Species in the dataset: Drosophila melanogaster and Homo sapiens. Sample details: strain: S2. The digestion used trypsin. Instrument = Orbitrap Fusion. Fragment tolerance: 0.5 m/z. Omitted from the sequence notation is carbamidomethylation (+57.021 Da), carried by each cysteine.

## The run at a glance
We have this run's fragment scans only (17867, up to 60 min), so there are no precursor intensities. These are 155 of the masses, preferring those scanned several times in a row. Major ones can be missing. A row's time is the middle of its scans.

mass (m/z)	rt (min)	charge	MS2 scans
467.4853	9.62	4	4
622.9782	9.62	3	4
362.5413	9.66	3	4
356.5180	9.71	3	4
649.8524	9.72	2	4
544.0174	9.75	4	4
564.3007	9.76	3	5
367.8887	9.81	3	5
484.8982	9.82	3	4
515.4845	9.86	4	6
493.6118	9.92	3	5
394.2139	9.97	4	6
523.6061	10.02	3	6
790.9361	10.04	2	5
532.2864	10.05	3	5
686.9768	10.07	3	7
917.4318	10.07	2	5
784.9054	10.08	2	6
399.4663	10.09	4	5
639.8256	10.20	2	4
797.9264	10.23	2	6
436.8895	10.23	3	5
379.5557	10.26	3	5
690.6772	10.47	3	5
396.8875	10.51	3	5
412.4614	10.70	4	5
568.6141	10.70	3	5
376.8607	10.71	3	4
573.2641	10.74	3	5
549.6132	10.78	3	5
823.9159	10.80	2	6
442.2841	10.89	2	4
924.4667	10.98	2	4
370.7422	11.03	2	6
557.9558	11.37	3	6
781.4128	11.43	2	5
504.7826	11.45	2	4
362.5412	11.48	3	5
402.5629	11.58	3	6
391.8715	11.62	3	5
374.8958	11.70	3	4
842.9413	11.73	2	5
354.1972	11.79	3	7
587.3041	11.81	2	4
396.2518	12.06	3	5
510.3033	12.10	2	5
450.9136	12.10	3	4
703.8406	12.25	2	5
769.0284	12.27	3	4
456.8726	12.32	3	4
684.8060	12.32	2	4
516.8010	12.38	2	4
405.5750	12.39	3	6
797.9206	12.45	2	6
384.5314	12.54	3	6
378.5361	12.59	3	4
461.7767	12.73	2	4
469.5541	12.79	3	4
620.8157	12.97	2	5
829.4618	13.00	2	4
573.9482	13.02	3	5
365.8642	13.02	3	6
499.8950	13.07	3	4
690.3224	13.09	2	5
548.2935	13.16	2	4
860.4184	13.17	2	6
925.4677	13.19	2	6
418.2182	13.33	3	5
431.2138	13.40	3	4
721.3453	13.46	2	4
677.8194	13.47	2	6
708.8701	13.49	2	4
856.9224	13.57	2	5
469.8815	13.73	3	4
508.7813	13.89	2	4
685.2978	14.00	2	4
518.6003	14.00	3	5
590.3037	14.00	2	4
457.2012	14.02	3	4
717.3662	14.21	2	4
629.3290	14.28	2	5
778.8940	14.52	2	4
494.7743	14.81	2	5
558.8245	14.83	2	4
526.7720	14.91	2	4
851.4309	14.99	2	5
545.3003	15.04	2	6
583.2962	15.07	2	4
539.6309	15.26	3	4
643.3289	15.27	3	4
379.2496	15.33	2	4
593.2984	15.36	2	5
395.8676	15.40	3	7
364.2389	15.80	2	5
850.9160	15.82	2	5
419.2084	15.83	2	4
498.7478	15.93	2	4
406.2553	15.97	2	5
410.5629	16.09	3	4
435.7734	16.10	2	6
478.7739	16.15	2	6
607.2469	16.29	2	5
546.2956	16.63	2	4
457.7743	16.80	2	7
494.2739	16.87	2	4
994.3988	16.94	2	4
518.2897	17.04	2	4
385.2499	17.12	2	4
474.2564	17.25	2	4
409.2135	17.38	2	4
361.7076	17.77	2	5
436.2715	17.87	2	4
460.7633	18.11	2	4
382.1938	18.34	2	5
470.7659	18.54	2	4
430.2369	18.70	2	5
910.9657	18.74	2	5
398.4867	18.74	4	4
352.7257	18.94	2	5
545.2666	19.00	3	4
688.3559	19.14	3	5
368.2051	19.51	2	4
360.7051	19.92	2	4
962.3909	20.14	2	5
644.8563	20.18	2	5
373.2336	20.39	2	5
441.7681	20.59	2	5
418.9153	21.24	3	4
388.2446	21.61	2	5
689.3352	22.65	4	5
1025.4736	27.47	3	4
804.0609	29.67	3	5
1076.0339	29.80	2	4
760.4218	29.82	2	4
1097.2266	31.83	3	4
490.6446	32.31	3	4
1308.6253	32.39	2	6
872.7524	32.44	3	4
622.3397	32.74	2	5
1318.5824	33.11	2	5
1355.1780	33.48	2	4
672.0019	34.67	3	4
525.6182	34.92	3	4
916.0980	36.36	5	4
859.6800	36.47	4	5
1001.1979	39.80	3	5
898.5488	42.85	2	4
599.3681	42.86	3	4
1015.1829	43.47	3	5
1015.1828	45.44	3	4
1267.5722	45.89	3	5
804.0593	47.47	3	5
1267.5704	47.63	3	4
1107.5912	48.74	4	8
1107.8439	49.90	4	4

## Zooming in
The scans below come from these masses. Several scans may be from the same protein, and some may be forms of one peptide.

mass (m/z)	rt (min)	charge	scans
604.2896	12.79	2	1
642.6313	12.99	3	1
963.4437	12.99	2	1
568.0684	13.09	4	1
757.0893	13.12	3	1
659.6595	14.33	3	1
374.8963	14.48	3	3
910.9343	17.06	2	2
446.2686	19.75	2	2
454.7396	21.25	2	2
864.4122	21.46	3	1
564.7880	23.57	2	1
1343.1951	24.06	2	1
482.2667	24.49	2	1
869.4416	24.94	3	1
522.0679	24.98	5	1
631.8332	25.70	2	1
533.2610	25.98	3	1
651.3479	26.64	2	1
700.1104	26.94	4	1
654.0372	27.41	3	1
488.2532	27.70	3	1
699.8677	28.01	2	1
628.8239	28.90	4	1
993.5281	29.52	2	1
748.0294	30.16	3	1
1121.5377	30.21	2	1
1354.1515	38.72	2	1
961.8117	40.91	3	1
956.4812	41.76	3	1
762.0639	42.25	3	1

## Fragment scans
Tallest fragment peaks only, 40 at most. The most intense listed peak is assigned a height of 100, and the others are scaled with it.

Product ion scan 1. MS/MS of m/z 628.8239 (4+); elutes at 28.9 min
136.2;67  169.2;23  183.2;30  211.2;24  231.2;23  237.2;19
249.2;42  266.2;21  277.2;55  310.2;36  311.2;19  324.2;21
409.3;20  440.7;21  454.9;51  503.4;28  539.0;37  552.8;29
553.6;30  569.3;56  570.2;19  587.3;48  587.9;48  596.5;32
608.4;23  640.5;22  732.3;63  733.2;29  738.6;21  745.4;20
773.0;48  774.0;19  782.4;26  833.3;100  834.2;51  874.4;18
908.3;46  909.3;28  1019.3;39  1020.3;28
What each peak is:
Y immonium	136.2
a2	249.2
b2	277.2
y2	310.2
y3	409.3
y4	569.3
y4 13C	570.2
y10(2+)	608.4
b10-H2O(2+)	640.5
y5	732.3
y5 13C	733.2
b12-H2O(2+)	738.6
y6	833.3
y6 13C	834.2
y8	1019.3
y8 13C	1020.3
Interpretation: EFIPLLFHHYPVSVTYCVYK
ID confidence: 0.90
Source protein: Exosome complex component RRP45 (Rrp45, Q8T4A9)

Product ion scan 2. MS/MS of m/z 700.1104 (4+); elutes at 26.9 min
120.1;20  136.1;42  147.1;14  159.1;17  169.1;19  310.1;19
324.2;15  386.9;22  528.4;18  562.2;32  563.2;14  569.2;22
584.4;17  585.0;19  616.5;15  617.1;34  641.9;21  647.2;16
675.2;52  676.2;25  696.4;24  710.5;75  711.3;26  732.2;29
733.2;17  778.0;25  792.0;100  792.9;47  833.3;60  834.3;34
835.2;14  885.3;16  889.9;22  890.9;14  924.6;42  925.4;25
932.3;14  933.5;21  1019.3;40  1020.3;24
Against scan 1, this peptide measures about 285.15 Da heavier. Shared peaks include scan 1's y2, y4, y5, y6 and y8. Shifted by that mass: that scan's b2 to 562.2 (b4 here).
What each peak is:
F immonium	120.1
Y immonium	136.1
y1	147.1
y2	310.1
b6(2+)	386.9
b12(3+)	528.4
b4	562.2
b4 13C	563.2
y4	569.2
b10(2+)	641.9
b5	675.2
b5 13C	676.2
b11(2+)	710.5
y5	732.2
y5 13C	733.2
b12(2+)	792.0
y6	833.3
y6 13C	834.3
b7	885.3
b14(2+)	889.9
b15-H2O(2+)	924.6
y7	932.3
b15(2+)	933.5
y8	1019.3
y8 13C	1020.3
Interpretation: EREFIPLLFHHYPVSVTYCVYK
ID confidence: 0.99
Source protein: Exosome complex component RRP45 (Rrp45, Q8T4A9)

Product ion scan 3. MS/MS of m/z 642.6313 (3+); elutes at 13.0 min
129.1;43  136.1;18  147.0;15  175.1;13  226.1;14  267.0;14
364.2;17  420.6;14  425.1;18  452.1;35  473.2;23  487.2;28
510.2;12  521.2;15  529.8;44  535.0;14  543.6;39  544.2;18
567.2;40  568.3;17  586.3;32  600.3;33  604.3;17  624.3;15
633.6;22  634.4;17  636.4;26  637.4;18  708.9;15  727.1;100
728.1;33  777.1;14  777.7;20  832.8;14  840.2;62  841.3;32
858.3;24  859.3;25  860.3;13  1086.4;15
What each peak is:
Y immonium	136.1
y1	175.1
b2-H2O	226.1
y5(2+)	364.2
y6(2+)	420.6
y3	452.1
y11(3+)	473.2
b8(2+)	487.2
b4	510.2
b9(2+)	543.6
y4 or b5	567.2
b10(2+)	600.3
y14(3+)	604.3
y11(2+)	708.9
y5	727.1
y5 13C	728.1
y12(2+)	777.7
y13-H2O(2+)	832.8
y6	840.2
y6 13C	841.3
b9	1086.4
Interpretation: DKEHGKDYLLCDYNR
ID confidence: 0.99
Source protein: F-actin-capping protein subunit beta (cpb, P48603)

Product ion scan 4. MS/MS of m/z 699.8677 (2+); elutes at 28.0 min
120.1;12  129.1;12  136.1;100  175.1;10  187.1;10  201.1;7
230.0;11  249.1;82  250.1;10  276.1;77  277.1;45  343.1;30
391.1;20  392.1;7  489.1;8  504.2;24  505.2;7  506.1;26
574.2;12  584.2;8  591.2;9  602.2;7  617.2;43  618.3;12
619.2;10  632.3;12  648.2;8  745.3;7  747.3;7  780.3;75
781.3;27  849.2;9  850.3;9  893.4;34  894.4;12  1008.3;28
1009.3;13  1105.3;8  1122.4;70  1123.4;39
What each peak is:
y1	175.1
a2	249.1
y2	276.1
y3 or b3	391.1
b4-NH3	489.1
y4	504.2
y4 13C	505.2
b4	506.1
a5	591.2
b5-NH3	602.2
y5	617.2
y5 13C	618.3
y6	780.3
y6 13C	781.3
y7	893.4
y7 13C	894.4
y8 or b8	1008.3
b9-H2O or y9-NH3	1105.3
y9	1122.4
Interpretation: YLNDLYILDTR
ID confidence: 0.99
Source protein: Host cell factor (Hcf, Q9V4C8)

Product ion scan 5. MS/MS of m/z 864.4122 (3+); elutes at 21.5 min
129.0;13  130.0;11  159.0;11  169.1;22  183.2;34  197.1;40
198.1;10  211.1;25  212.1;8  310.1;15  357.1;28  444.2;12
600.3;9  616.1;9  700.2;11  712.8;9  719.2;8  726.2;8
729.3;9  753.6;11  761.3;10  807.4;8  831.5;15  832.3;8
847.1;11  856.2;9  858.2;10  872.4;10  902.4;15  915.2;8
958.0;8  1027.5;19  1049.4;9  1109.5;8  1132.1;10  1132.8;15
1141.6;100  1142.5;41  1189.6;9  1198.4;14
What each peak is:
y1-H2O	129.0
a2	169.1
b2	197.1
b3	310.1
y3	357.1
y4	444.2
y6	700.2
y14(2+)	712.8
b16-H2O(2+)	719.2
y23(3+)	761.3
y25(3+)	831.5
y19(2+)	902.4
y21(2+)	1027.5
y9	1049.4
y23(2+)	1141.6
y24(2+)	1198.4
Interpretation: VPLPMSYHGGAGGGSSSSDFQQSPLK
ID confidence: 0.90
Source protein: RE18252p (Dmel\CG5953, Q9VJK4)

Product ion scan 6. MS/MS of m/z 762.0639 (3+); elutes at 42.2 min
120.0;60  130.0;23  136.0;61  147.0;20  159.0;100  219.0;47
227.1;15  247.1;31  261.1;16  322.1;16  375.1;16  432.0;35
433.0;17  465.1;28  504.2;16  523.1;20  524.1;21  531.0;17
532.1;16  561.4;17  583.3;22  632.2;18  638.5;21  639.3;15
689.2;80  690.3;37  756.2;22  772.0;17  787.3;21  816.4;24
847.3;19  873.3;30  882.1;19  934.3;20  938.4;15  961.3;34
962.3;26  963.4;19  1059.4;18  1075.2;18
What each peak is:
F immonium	120.0
y1-NH3	130.0
Y immonium	136.0
y1	147.0
W immonium	159.0
a2	219.0
b2	247.1
y2	261.1
y3	375.1
y4	432.0
y6	632.2
y7	689.2
y7 13C	690.3
precursor-H2O(3+)	756.2
b7	787.3
y9	873.3
b8	934.3
y10	1059.4
Interpretation: FVEALNLFQYWLAGSLGNNK
ID confidence: 0.99
Source protein: DNA polymerase delta subunit 2 (PolD2, Q9W088)

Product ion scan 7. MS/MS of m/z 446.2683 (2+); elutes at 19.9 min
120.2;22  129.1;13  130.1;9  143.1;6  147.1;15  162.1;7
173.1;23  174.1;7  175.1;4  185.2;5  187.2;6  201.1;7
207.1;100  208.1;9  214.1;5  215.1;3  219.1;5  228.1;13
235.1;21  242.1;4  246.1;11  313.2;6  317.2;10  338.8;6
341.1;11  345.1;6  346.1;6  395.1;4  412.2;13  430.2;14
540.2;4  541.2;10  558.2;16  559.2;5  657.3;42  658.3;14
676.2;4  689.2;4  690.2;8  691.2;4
What each peak is:
F immonium	120.2
y1-H2O	129.1
y1	147.1
a2	207.1
y2-H2O	228.1
b2	235.1
y2	246.1
y3	317.2
y4	430.2
y5-NH3	541.2
y5 or b5-NH3	558.2
y6	657.3
y6 13C	658.3
Interpretation: SFVQLAVK
ID confidence: 0.99
Source protein: Exosome complex component RRP45 (Rrp45, Q8T4A9)

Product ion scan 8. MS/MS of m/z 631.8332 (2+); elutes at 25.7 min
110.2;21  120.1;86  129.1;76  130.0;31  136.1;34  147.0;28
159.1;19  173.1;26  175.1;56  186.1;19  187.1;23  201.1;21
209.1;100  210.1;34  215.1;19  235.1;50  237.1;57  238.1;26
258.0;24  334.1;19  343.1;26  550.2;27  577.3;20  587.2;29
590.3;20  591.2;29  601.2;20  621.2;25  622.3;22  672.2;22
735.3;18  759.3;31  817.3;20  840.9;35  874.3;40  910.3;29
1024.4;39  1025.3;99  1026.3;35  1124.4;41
What each peak is:
y1	175.1
b3-H2O	258.0
b6	591.2
y5	601.2
y6	672.2
y7	759.3
y8	874.3
Interpretation: STSLDSALEALR
ID confidence: 0.90
Source protein: DNA polymerase delta subunit 2 (PolD2, Q9W088)

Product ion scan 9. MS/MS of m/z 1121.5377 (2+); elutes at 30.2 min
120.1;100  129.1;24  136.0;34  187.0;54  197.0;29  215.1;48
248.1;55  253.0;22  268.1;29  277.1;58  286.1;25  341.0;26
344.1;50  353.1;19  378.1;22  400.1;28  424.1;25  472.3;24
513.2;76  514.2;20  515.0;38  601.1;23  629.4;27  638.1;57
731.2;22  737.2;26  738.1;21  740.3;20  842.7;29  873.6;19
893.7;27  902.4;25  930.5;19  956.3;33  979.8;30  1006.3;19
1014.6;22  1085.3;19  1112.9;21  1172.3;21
What each peak is:
F immonium	120.1
y1-H2O	129.1
a2	187.0
b2-H2O	197.0
b2	215.1
y2	248.1
b3	344.1
y6	638.1
y7	737.2
y16(2+)	842.7
y17(2+)	893.7
y19(2+)	1014.6
Interpretation: DVELTFGKDWGSVAVSMGDTK
ID confidence: 0.90
Source protein: Exosome complex component RRP45 (Rrp45, Q8T4A9)

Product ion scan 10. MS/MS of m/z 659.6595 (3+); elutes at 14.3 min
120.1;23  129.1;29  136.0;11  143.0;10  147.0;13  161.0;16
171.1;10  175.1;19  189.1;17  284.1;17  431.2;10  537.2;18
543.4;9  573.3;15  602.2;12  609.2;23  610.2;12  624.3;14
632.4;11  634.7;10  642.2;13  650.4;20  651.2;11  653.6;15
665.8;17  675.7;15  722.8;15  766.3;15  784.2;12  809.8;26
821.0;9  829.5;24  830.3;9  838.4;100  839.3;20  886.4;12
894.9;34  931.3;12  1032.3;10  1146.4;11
What each peak is:
F immonium	120.1
a2	161.0
b2-H2O	171.1
y1	175.1
b2	189.1
b3-H2O	284.1
y4	537.2
y10(2+)	609.2
y5	624.3
precursor-H2O(3+)	653.6
y11(2+)	665.8
y12(2+)	722.8
y13(2+) or y6-H2O	766.3
y6	784.2
y14(2+)	809.8
y15(2+)	838.4
y16(2+)	894.9
y7	931.3
y8	1032.3
y9	1146.4
Interpretation: STIGSSNIANTFCSPHKR
ID confidence: 0.99
Source protein: Host cell factor (Hcf, Q9V4C8)

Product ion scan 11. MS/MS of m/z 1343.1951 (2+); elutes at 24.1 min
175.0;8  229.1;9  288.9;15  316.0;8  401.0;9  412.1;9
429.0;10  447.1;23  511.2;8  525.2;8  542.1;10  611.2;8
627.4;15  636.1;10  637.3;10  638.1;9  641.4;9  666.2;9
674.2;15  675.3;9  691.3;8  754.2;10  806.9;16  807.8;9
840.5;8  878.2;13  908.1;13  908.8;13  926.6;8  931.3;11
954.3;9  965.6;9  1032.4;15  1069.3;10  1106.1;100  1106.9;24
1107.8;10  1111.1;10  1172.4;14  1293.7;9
What each peak is:
y1	175.0
y2	288.9
y4-H2O	429.0
y4	447.1
b5-NH3	525.2
b5	542.1
y6	674.2
y6 13C	675.3
b7	754.2
y9	931.3
y10	1032.4
Interpretation: LLSNNIVQQGTPTSAETSGINISANR
ID confidence: 0.90
Source protein: Host cell factor (Hcf, Q9V4C8)

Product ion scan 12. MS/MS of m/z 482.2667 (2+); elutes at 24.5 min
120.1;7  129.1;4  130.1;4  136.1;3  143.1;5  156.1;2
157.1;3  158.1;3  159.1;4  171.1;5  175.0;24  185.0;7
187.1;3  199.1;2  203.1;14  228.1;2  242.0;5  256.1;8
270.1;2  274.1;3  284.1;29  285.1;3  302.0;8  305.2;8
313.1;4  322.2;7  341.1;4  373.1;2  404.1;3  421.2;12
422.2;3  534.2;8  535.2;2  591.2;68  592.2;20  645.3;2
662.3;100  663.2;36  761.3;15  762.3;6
What each peak is:
F immonium	120.1
y1-H2O	157.1
y1	175.0
b2-H2O	185.0
b2	203.1
a3	274.1
b3-H2O	284.1
b3	302.0
y2-NH3	305.2
y2	322.2
b4	373.1
y3-NH3	404.1
y3	421.2
y3 13C	422.2
y4	534.2
y4 13C	535.2
y5	591.2
y5 13C	592.2
y6-NH3	645.3
y6	662.3
y6 13C	663.2
y7	761.3
y7 13C	762.3
Interpretation: DSVAGLVFR
ID confidence: 0.99
Source protein: LD17611p (U3-55K, Q8MSW9)

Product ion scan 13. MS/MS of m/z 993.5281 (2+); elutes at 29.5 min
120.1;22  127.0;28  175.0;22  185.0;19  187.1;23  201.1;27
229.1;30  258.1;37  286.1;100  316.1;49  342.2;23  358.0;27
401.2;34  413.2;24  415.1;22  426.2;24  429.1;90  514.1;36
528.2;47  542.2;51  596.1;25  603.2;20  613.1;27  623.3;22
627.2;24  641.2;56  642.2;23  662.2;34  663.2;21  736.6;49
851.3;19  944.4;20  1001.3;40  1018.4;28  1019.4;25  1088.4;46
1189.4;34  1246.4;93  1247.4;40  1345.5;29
What each peak is:
y1	175.0
a2	201.1
b2	229.1
b3	358.0
y3	401.2
b4	429.1
a5	514.1
b5	542.2
y5	603.2
a6	613.1
b6-H2O	623.3
b6	641.2
b6 13C	642.2
y8	944.4
y9	1001.3
y10	1088.4
y11	1189.4
y12	1246.4
y12 13C	1247.4
y13	1345.5
Interpretation: LDEALVVGTSGQNVSDLLR
ID confidence: 0.99
Source protein: DNA polymerase delta subunit 2 (PolD2, Q9W088)

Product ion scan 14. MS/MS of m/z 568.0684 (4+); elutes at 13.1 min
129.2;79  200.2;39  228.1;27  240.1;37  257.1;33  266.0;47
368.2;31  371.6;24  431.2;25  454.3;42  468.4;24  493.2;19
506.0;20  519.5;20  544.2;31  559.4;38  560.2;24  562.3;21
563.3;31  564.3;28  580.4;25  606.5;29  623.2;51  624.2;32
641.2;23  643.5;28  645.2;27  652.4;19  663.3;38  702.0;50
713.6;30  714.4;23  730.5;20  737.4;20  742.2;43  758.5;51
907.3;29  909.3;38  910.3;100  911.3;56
What each peak is:
b2	257.1
y6(2+)	371.6
y3	431.2
y12(3+)	468.4
y13(3+)	506.0
y9(2+)	519.5
y4	544.2
b5-H2O or y16-H2O(3+)	623.2
b5	641.2
y5	645.2
y11(2+)	652.4
y12(2+)	702.0
b6-NH3	737.4
y6	742.2
y13(2+)	758.5
y8	910.3
y8 13C	911.3
Interpretation: QQQQQILVQHKPAPTLQQR
ID confidence: 0.99
Source protein: Negative elongation factor A (Nelf-A, Q86NP2)

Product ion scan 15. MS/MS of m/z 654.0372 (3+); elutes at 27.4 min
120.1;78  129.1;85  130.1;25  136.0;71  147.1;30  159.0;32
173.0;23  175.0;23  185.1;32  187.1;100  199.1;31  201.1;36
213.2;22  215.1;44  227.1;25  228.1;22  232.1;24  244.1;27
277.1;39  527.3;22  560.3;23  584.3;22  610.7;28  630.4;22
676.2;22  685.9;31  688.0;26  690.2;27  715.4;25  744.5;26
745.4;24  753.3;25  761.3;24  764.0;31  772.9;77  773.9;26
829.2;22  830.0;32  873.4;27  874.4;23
What each peak is:
y1-H2O	129.1
y1	147.1
b3	232.1
y5	630.4
y13(2+)	688.0
y14(2+)	744.5
y15(2+)	772.9
Interpretation: SGSALGLGVEATSTVLKLEK
ID confidence: 0.90
Source protein: Host cell factor (Hcf, Q9V4C8)

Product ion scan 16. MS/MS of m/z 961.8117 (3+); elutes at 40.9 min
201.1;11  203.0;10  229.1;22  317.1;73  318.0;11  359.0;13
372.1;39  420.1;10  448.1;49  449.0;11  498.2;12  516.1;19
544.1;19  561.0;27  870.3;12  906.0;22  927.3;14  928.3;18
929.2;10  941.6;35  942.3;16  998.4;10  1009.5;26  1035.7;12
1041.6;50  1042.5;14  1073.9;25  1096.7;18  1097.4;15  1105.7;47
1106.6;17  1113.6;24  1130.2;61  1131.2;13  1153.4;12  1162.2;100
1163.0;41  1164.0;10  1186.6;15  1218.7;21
What each peak is:
b2	203.0
b3	317.1
a4	420.1
b4	448.1
b4 13C	449.0
b5-NH3	544.1
y7	870.3
y15(2+)	906.0
y16(2+)	941.6
y17(2+) or b18-H2O(2+)	998.4
y18(2+)	1041.6
y19(2+)	1105.7
y9	1113.6
y20(2+)	1162.2
b11	1186.6
y21(2+)	1218.7
Interpretation: SDNMIIQSIALLDQLDKDVNTFSM(ox)R
ID confidence: 0.99
Source protein: Nucleolar protein 56 (Nop56, Q8IGT5)

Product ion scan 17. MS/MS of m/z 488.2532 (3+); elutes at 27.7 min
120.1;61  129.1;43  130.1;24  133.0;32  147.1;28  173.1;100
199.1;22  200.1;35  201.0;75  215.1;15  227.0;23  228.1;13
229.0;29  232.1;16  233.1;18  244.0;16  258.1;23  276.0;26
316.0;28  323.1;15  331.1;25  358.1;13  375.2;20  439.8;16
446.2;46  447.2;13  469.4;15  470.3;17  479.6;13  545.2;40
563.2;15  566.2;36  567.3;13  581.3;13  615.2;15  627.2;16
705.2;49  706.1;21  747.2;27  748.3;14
What each peak is:
y1-H2O	129.1
y1	147.1
a2	173.1
b2	201.0
y2-H2O	258.1
y2	276.0
b3	316.0
b6(2+)	323.1
y3-NH3	358.1
y3	375.2
y4	446.2
y4 13C	447.2
y5	545.2
b6-H2O	627.2
y6	705.2
y6 13C	706.1
Interpretation: SIDLESLCVAVEK
ID confidence: 0.99
Source protein: Exosome complex component RRP45 (Rrp45, Q8T4A9)

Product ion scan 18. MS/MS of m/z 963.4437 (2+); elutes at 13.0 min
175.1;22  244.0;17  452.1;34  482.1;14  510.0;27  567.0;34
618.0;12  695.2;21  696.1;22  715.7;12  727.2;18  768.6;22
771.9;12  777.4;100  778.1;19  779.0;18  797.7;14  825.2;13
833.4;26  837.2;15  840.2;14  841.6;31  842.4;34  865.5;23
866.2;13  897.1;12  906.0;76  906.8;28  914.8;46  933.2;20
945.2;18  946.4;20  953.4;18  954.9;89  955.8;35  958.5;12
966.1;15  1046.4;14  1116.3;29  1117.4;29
The same neutral mass as scan 3, in a different charge state and at about the same time. The peaks in common include scan 3's b4, y1, y3, y5, y6 and y12(2+).
What each peak is:
y1	175.1
b2	244.0
y3	452.1
a4	482.1
b4	510.0
y4 or b5	567.0
b6	695.2
y5	727.2
y12(2+)	777.4
y6	840.2
y13(2+)	842.4
y14(2+)	906.0
y7	953.4
y8	1116.3
Interpretation: DKEHGKDYLLCDYNR
ID confidence: 0.99
Source protein: F-actin-capping protein subunit beta (cpb, P48603)

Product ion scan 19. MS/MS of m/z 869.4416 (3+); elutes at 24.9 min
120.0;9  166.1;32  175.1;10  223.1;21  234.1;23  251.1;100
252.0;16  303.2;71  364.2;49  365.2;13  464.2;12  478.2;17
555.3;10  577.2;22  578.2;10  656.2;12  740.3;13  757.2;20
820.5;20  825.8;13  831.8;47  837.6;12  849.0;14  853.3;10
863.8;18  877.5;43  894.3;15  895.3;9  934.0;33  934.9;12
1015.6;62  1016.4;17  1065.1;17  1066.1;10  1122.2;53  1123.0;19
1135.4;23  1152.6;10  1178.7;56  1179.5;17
What each peak is:
F immonium	120.0
y1	175.1
a2	223.1
b2	251.1
y2	303.2
b3	364.2
b3 13C	365.2
b4	478.2
y4	555.3
b5	577.2
b5 13C	578.2
y5	656.2
b6	740.3
y6	757.2
y14(2+)	820.5
y22(3+)	831.8
y15(2+)	849.0
b7	853.3
precursor-H2O(3+)	863.8
y16(2+)	877.5
y7	894.3
y7 13C	895.3
y17(2+)	934.0
y18(2+)	1015.6
y19(2+)	1065.1
y20(2+)	1122.2
b21(2+)	1152.6
y21(2+)	1178.7
Interpretation: IHLNVYLGGVAFLDEAHTTHDQR
ID confidence: 0.99
Source protein: Exosome complex component RRP45 (Rrp45, Q8T4A9)

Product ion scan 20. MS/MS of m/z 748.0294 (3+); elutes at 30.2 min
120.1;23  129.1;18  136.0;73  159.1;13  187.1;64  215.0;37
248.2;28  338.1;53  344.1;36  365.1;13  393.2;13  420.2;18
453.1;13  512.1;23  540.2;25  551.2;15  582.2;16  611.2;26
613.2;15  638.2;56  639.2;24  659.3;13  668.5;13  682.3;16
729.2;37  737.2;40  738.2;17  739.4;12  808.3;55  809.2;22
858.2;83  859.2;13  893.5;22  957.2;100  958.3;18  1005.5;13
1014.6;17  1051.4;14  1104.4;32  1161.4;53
The same neutral mass as scan 9, in a different charge state and at about the same time. The peaks in common include that scan's b2, b3, y2, y6, y7, y17(2+) and y19(2+).
What each peak is:
F immonium	120.1
y1-H2O	129.1
W immonium	159.1
a2	187.1
b2	215.0
y2	248.2
b3	344.1
y4	420.2
b5-H2O	540.2
y5	551.2
y6	638.2
y6 13C	639.2
b12-H2O(2+)	659.3
b12(2+)	668.5
y7	737.2
y7 13C	738.2
y8	808.3
y8 13C	809.2
y17(2+)	893.5
b9	1005.5
y19(2+)	1014.6
y11	1051.4
Interpretation: DVELTFGKDWGSVAVSMGDTK
ID confidence: 0.99
Source protein: Exosome complex component RRP45 (Rrp45, Q8T4A9)

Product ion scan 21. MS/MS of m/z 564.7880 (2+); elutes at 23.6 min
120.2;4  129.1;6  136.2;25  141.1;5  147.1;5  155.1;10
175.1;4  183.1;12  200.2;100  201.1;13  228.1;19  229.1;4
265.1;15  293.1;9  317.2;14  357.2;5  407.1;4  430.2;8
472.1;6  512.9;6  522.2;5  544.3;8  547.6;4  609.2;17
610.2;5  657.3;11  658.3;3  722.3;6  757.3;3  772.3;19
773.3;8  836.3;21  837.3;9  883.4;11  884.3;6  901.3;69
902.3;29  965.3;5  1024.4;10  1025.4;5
What each peak is:
F immonium	120.2
y1	175.1
a2	265.1
b2	293.1
b3	407.1
y4	522.2
y5	609.2
y5 13C	610.2
y6	722.3
y7	836.3
y7 13C	837.3
y8	965.3
Interpretation: YENLSSIFR
ID confidence: 0.99
Source protein: DNA polymerase delta subunit 2 (PolD2, Q9W088)

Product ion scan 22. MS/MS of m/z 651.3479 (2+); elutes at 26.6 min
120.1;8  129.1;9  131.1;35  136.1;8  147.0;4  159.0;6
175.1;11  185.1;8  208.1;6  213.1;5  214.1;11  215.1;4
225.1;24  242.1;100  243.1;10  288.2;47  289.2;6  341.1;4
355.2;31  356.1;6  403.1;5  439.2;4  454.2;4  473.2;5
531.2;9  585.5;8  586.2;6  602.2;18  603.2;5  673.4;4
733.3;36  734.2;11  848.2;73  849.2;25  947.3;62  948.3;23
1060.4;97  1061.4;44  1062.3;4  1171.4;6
What each peak is:
y1	175.1
a2	214.1
b2-NH3	225.1
b2	242.1
y2	288.2
b3	355.2
b3 13C	356.1
y3	403.1
b4	454.2
y4	531.2
y5	602.2
y5 13C	603.2
y6	733.3
y6 13C	734.2
y7	848.2
y7 13C	849.2
y8	947.3
y8 13C	948.3
y9	1060.4
y9 13C	1061.4
y10-NH3	1171.4
Interpretation: LQLVDMAQDLR
ID confidence: 0.99
Source protein: RE18252p (Dmel\CG5953, Q9VJK4)

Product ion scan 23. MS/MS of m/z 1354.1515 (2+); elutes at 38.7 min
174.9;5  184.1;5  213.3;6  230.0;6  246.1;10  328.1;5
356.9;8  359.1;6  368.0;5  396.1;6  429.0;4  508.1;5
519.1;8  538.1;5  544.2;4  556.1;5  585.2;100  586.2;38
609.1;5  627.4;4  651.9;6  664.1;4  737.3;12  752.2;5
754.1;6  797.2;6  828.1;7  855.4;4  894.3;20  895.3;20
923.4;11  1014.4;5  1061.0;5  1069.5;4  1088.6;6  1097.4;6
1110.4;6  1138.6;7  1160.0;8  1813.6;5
What each peak is:
y1	174.9
b2	230.0
y2	246.1
y4	519.1
y6	737.3
y13(2+)	797.2
y7	923.4
b11-NH3	1097.4
Interpretation: TQANANDTVQAVSQLDQWFASWAR
ID confidence: 0.90
Source protein: DNA polymerase delta subunit 2 (PolD2, Q9W088)

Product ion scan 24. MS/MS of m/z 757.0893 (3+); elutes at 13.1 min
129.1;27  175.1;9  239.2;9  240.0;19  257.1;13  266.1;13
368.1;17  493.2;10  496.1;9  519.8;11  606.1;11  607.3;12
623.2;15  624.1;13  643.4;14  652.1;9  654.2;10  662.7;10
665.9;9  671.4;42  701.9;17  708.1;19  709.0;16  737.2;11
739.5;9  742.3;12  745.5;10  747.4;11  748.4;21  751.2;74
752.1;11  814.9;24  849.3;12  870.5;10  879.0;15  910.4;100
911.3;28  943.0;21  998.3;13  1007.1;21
Same neutral mass as scan 14, at another charge and at about the same time. Shared peaks include scan 14's b2, y6, y8, y9(2+) and y12(2+).
What each peak is:
y1	175.1
b2-NH3	240.0
b2	257.1
b3-NH3	368.1
b4-NH3	496.1
y9(2+)	519.8
b10-H2O(2+)	607.3
b5-H2O or y16-H2O(3+)	623.2
y11-H2O(2+)	643.4
b11-H2O(2+)	671.4
y12(2+)	701.9
b6-NH3	737.2
y6	742.3
precursor-H2O(3+)	751.2
y14(2+)	814.9
b7-H2O	849.3
y15(2+)	879.0
y8	910.4
y8 13C	911.3
y16(2+)	943.0
y17(2+)	1007.1
Interpretation: QQQQQILVQHKPAPTLQQR
ID confidence: 0.99
Source protein: Negative elongation factor A (Nelf-A, Q86NP2)

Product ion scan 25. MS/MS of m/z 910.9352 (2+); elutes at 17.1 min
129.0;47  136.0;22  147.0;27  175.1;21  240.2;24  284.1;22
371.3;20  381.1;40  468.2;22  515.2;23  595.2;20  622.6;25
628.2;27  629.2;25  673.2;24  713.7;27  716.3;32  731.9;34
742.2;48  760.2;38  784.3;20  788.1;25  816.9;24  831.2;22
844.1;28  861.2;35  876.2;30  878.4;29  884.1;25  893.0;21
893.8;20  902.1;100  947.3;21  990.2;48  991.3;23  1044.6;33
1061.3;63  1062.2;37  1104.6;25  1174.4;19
Compared with scan 10, the neutral mass is about 156.10 Da lighter. Moved by the same mass: that scan's y4 to 381.1 (y3 here), y5 to 468.2 (y4 here), y6 to 628.2 (y5 here), y8 to 876.2 (y7 here), y9 to 990.2 (y8 here).
What each peak is:
y1-H2O	129.0
y1	147.0
y2 or b3-H2O	284.1
y3	381.1
y4	468.2
b6-H2O	515.2
y5	628.2
y13(2+)	731.9
b8-H2O	742.2
b8	760.2
y15(2+)	816.9
b9	831.2
y7	876.2
precursor-H2O(2+)	902.1
y8	990.2
y8 13C	991.3
y9	1061.3
y9 13C	1062.2
y10	1174.4
Interpretation: STIGSSNIANTFCSPHK
ID confidence: 0.99
Source protein: Host cell factor (Hcf, Q9V4C8)

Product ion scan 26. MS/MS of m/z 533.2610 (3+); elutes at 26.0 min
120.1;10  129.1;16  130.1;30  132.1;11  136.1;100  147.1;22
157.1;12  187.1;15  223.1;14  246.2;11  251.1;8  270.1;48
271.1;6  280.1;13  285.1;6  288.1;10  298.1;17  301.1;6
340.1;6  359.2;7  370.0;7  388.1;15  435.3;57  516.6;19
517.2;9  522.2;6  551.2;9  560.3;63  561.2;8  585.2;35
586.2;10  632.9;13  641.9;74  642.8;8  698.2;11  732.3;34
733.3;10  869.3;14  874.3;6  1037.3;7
What each peak is:
F immonium	120.1
y1-H2O	129.1
y1-NH3	130.1
Y immonium	136.1
y1	147.1
y2	246.2
a2	288.1
b2-H2O	298.1
y3	359.2
y7(2+)	435.3
y8(2+)	516.6
y9-H2O(2+)	551.2
y9(2+)	560.3
y5	585.2
y5 13C	586.2
y10-H2O(2+)	632.9
y10(2+)	641.9
y6	732.3
y6 13C	733.3
y7	869.3
Interpretation: EWYSYHFPELVK
ID confidence: 0.99
Source protein: Nucleolar protein 56 (Nop56, Q8IGT5)

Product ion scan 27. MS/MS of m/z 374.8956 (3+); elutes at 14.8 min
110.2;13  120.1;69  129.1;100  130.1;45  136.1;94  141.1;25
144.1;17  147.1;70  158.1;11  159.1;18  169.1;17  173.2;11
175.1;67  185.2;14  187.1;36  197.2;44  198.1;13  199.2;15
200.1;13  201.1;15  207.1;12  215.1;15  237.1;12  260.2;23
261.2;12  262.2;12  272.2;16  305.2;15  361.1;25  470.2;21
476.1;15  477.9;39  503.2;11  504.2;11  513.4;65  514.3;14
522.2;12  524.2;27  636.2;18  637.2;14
What each peak is:
H immonium	110.2
y1-NH3	158.1
y1	175.1
y2 or b3	272.2
y5(2+)	305.2
b5	513.4
b5 13C	514.3
Interpretation: GLTKIHSLPR with an M+1 precursor
ID confidence: 0.60
Source protein: Little elongation complex subunit 1 (ICE1, Q9Y2F5, Homo sapiens), if the peptide is right

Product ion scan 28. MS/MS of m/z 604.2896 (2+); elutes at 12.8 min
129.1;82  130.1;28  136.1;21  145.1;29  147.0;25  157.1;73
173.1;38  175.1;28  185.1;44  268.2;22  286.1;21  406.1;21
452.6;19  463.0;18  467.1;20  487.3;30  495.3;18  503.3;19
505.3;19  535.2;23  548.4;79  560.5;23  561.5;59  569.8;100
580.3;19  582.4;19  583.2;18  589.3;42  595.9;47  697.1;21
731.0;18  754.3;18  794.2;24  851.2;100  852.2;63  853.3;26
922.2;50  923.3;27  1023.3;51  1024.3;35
What each peak is:
a2 or y1-H2O	157.1
y1	175.1
b2	185.1
b3-H2O	268.2
b3	286.1
y9-H2O(2+)	452.6
y10-H2O(2+)	503.3
y4	535.2
y7	794.2
y8	851.2
y8 13C	852.2
y9	922.2
y9 13C	923.3
y10	1023.3
y10 13C	1024.3
Interpretation: AITAGGSDCSLR
ID confidence: 0.99
Source protein: LD17611p (U3-55K, Q8MSW9)

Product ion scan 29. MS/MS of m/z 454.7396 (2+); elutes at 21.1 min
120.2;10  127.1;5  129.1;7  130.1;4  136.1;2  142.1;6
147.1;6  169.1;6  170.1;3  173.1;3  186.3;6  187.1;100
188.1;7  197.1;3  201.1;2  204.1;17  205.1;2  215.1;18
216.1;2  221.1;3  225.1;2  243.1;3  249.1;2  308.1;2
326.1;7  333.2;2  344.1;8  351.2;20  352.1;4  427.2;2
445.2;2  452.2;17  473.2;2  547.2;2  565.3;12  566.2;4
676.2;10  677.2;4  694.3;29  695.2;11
What each peak is:
F immonium	120.2
y1-H2O	129.1
y1	147.1
a2	187.1
b2-H2O	197.1
y2	204.1
b2	215.1
b3-H2O	326.1
y3-H2O	333.2
b3	344.1
y3	351.2
y3 13C	352.1
y4	452.2
y5	565.3
y5 13C	566.2
y6-H2O	676.2
y6	694.3
y6 13C	695.2
Interpretation: DVELTFGK
ID confidence: 0.99
Source protein: Exosome complex component RRP45 (Rrp45, Q8T4A9)

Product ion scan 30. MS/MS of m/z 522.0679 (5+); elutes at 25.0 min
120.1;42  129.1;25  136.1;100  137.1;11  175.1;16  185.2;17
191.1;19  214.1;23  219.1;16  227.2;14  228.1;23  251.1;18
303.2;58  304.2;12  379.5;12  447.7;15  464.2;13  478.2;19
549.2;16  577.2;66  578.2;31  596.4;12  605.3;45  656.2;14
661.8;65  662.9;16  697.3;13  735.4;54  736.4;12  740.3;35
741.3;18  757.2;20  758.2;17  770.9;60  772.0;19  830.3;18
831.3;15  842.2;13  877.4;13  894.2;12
The same neutral mass as scan 19, in a different charge state and at about the same time. Recurring here: scan 19's b4, b5, b6, y1, y2, y5, y7 and y16(2+).
What each peak is:
F immonium	120.1
Y immonium	136.1
y1	175.1
b2	251.1
y2	303.2
y7(2+)	447.7
b4	478.2
b5	577.2
b5 13C	578.2
y10(2+)	605.3
y5	656.2
y11(2+)	661.8
y12(2+)	735.4
b6	740.3
b6 13C	741.3
y6 or b14(2+)	757.2
y13(2+)	770.9
y16(2+)	877.4
y7	894.2
Interpretation: IHLNVYLGGVAFLDEAHTTHDQR
ID confidence: 0.99
Source protein: Exosome complex component RRP45 (Rrp45, Q8T4A9)

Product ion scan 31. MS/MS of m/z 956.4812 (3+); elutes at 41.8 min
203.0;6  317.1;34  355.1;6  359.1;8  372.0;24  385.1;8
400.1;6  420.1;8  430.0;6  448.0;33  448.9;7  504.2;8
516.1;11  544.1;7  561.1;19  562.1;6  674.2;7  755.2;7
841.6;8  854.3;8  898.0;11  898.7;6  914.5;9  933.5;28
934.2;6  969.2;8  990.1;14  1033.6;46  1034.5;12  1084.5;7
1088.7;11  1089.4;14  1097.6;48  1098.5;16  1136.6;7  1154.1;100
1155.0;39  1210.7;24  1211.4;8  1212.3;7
Against scan 16, the neutral mass is about 15.99 Da lighter. Recurring here: scan 16's b2, b3 and b4. Shifted by that mass, divided by the ion's charge: scan 16's y7 to 854.3, y15(2+) to 898.0, y16(2+) to 933.5, y18(2+) to 1033.6, y20(2+) to 1154.1.
What each peak is:
b2	203.0
b3	317.1
a4	420.1
b4-H2O	430.0
b4	448.0
b4 13C	448.9
b5-NH3	544.1
b5	561.1
b5 13C	562.1
b6	674.2
y6	755.2
y14(2+)	841.6
y7	854.3
y15(2+)	898.0
y16(2+)	933.5
y8	969.2
y17(2+)	990.1
y18(2+)	1033.6
y19-H2O(2+)	1088.7
y9 or y19(2+)	1097.6
y20(2+)	1154.1
y21(2+)	1210.7
Interpretation: SDNMIIQSIALLDQLDKDVNTFSMR
ID confidence: 0.99
Source protein: Nucleolar protein 56 (Nop56, Q8IGT5)

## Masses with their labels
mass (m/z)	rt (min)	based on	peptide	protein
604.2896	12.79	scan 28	AITAGGSDCSLR	U3-55K
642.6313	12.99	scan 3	DKEHGKDYLLCDYNR	cpb
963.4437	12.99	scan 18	DKEHGKDYLLCDYNR	cpb
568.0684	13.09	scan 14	QQQQQILVQHKPAPTLQQR	Nelf-A
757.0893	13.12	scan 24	QQQQQILVQHKPAPTLQQR	Nelf-A
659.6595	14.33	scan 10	STIGSSNIANTFCSPHKR	Hcf
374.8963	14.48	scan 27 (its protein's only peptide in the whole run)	GLTKIHSLPR with an M+1 precursor (uncertain)	ICE1, if the peptide is right (rests on one peptide)
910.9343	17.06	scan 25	STIGSSNIANTFCSPHK	Hcf
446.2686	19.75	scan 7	SFVQLAVK	Rrp45
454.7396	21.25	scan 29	DVELTFGK	Rrp45
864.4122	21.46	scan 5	VPLPMSYHGGAGGGSSSSDFQQSPLK	RE18252p (Q9VJK4)
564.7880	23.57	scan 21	YENLSSIFR	PolD2
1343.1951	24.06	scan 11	LLSNNIVQQGTPTSAETSGINISANR	Hcf
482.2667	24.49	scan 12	DSVAGLVFR	U3-55K
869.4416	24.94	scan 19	IHLNVYLGGVAFLDEAHTTHDQR	Rrp45
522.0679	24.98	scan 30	IHLNVYLGGVAFLDEAHTTHDQR	Rrp45
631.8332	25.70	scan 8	STSLDSALEALR	PolD2
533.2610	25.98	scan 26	EWYSYHFPELVK	Nop56
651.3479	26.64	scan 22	LQLVDMAQDLR	RE18252p (Q9VJK4)
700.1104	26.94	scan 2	EREFIPLLFHHYPVSVTYCVYK	Rrp45
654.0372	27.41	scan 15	SGSALGLGVEATSTVLKLEK	Hcf
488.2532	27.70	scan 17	SIDLESLCVAVEK	Rrp45
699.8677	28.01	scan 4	YLNDLYILDTR	Hcf
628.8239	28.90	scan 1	EFIPLLFHHYPVSVTYCVYK	Rrp45
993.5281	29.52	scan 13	LDEALVVGTSGQNVSDLLR	PolD2
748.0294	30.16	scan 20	DVELTFGKDWGSVAVSMGDTK	Rrp45
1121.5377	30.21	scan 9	DVELTFGKDWGSVAVSMGDTK	Rrp45
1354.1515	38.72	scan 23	TQANANDTVQAVSQLDQWFASWAR	PolD2
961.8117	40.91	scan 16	SDNMIIQSIALLDQLDKDVNTFSM(ox)R	Nop56
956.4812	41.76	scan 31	SDNMIIQSIALLDQLDKDVNTFSMR	Nop56
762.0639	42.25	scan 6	FVEALNLFQYWLAGSLGNNK	PolD2

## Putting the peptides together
- Scans 1, 2, 7, 9, 17, 19, 20, 29 and 30: 7 peptides of Exosome complex component RRP45 (Rrp45, Q8T4A9). These scans cover residues 18-25, 40-60, 82-104, 121-133 and 185-206 of its 412 residues.
- Scans 4, 10, 11, 15 and 25: 5 peptides of Host cell factor (Hcf, Q9V4C8). These scans cover residues 210-220, 451-496 and 1476-1493 of its 1500 residues.
- Scans 5 and 22: 2 peptides of RE18252p (Dmel\CG5953, Q9VJK4). These scans cover residues 319-344 and 543-553 of its 701 residues.
- Scans 6, 8, 13, 21 and 23: 5 peptides of DNA polymerase delta subunit 2 (PolD2, Q9W088). These scans cover residues 9-17, 189-208, 239-262 and 310-340 of its 431 residues.
- Scans 12 and 28: 2 peptides of LD17611p (U3-55K, Q8MSW9). These scans cover residues 257-265 and 312-323 of its 484 residues.
- Scans 16, 26 and 31: 2 peptides of Nucleolar protein 56 (Nop56, Q8IGT5). These scans cover residues 165-189 and 192-203 of its 496 residues.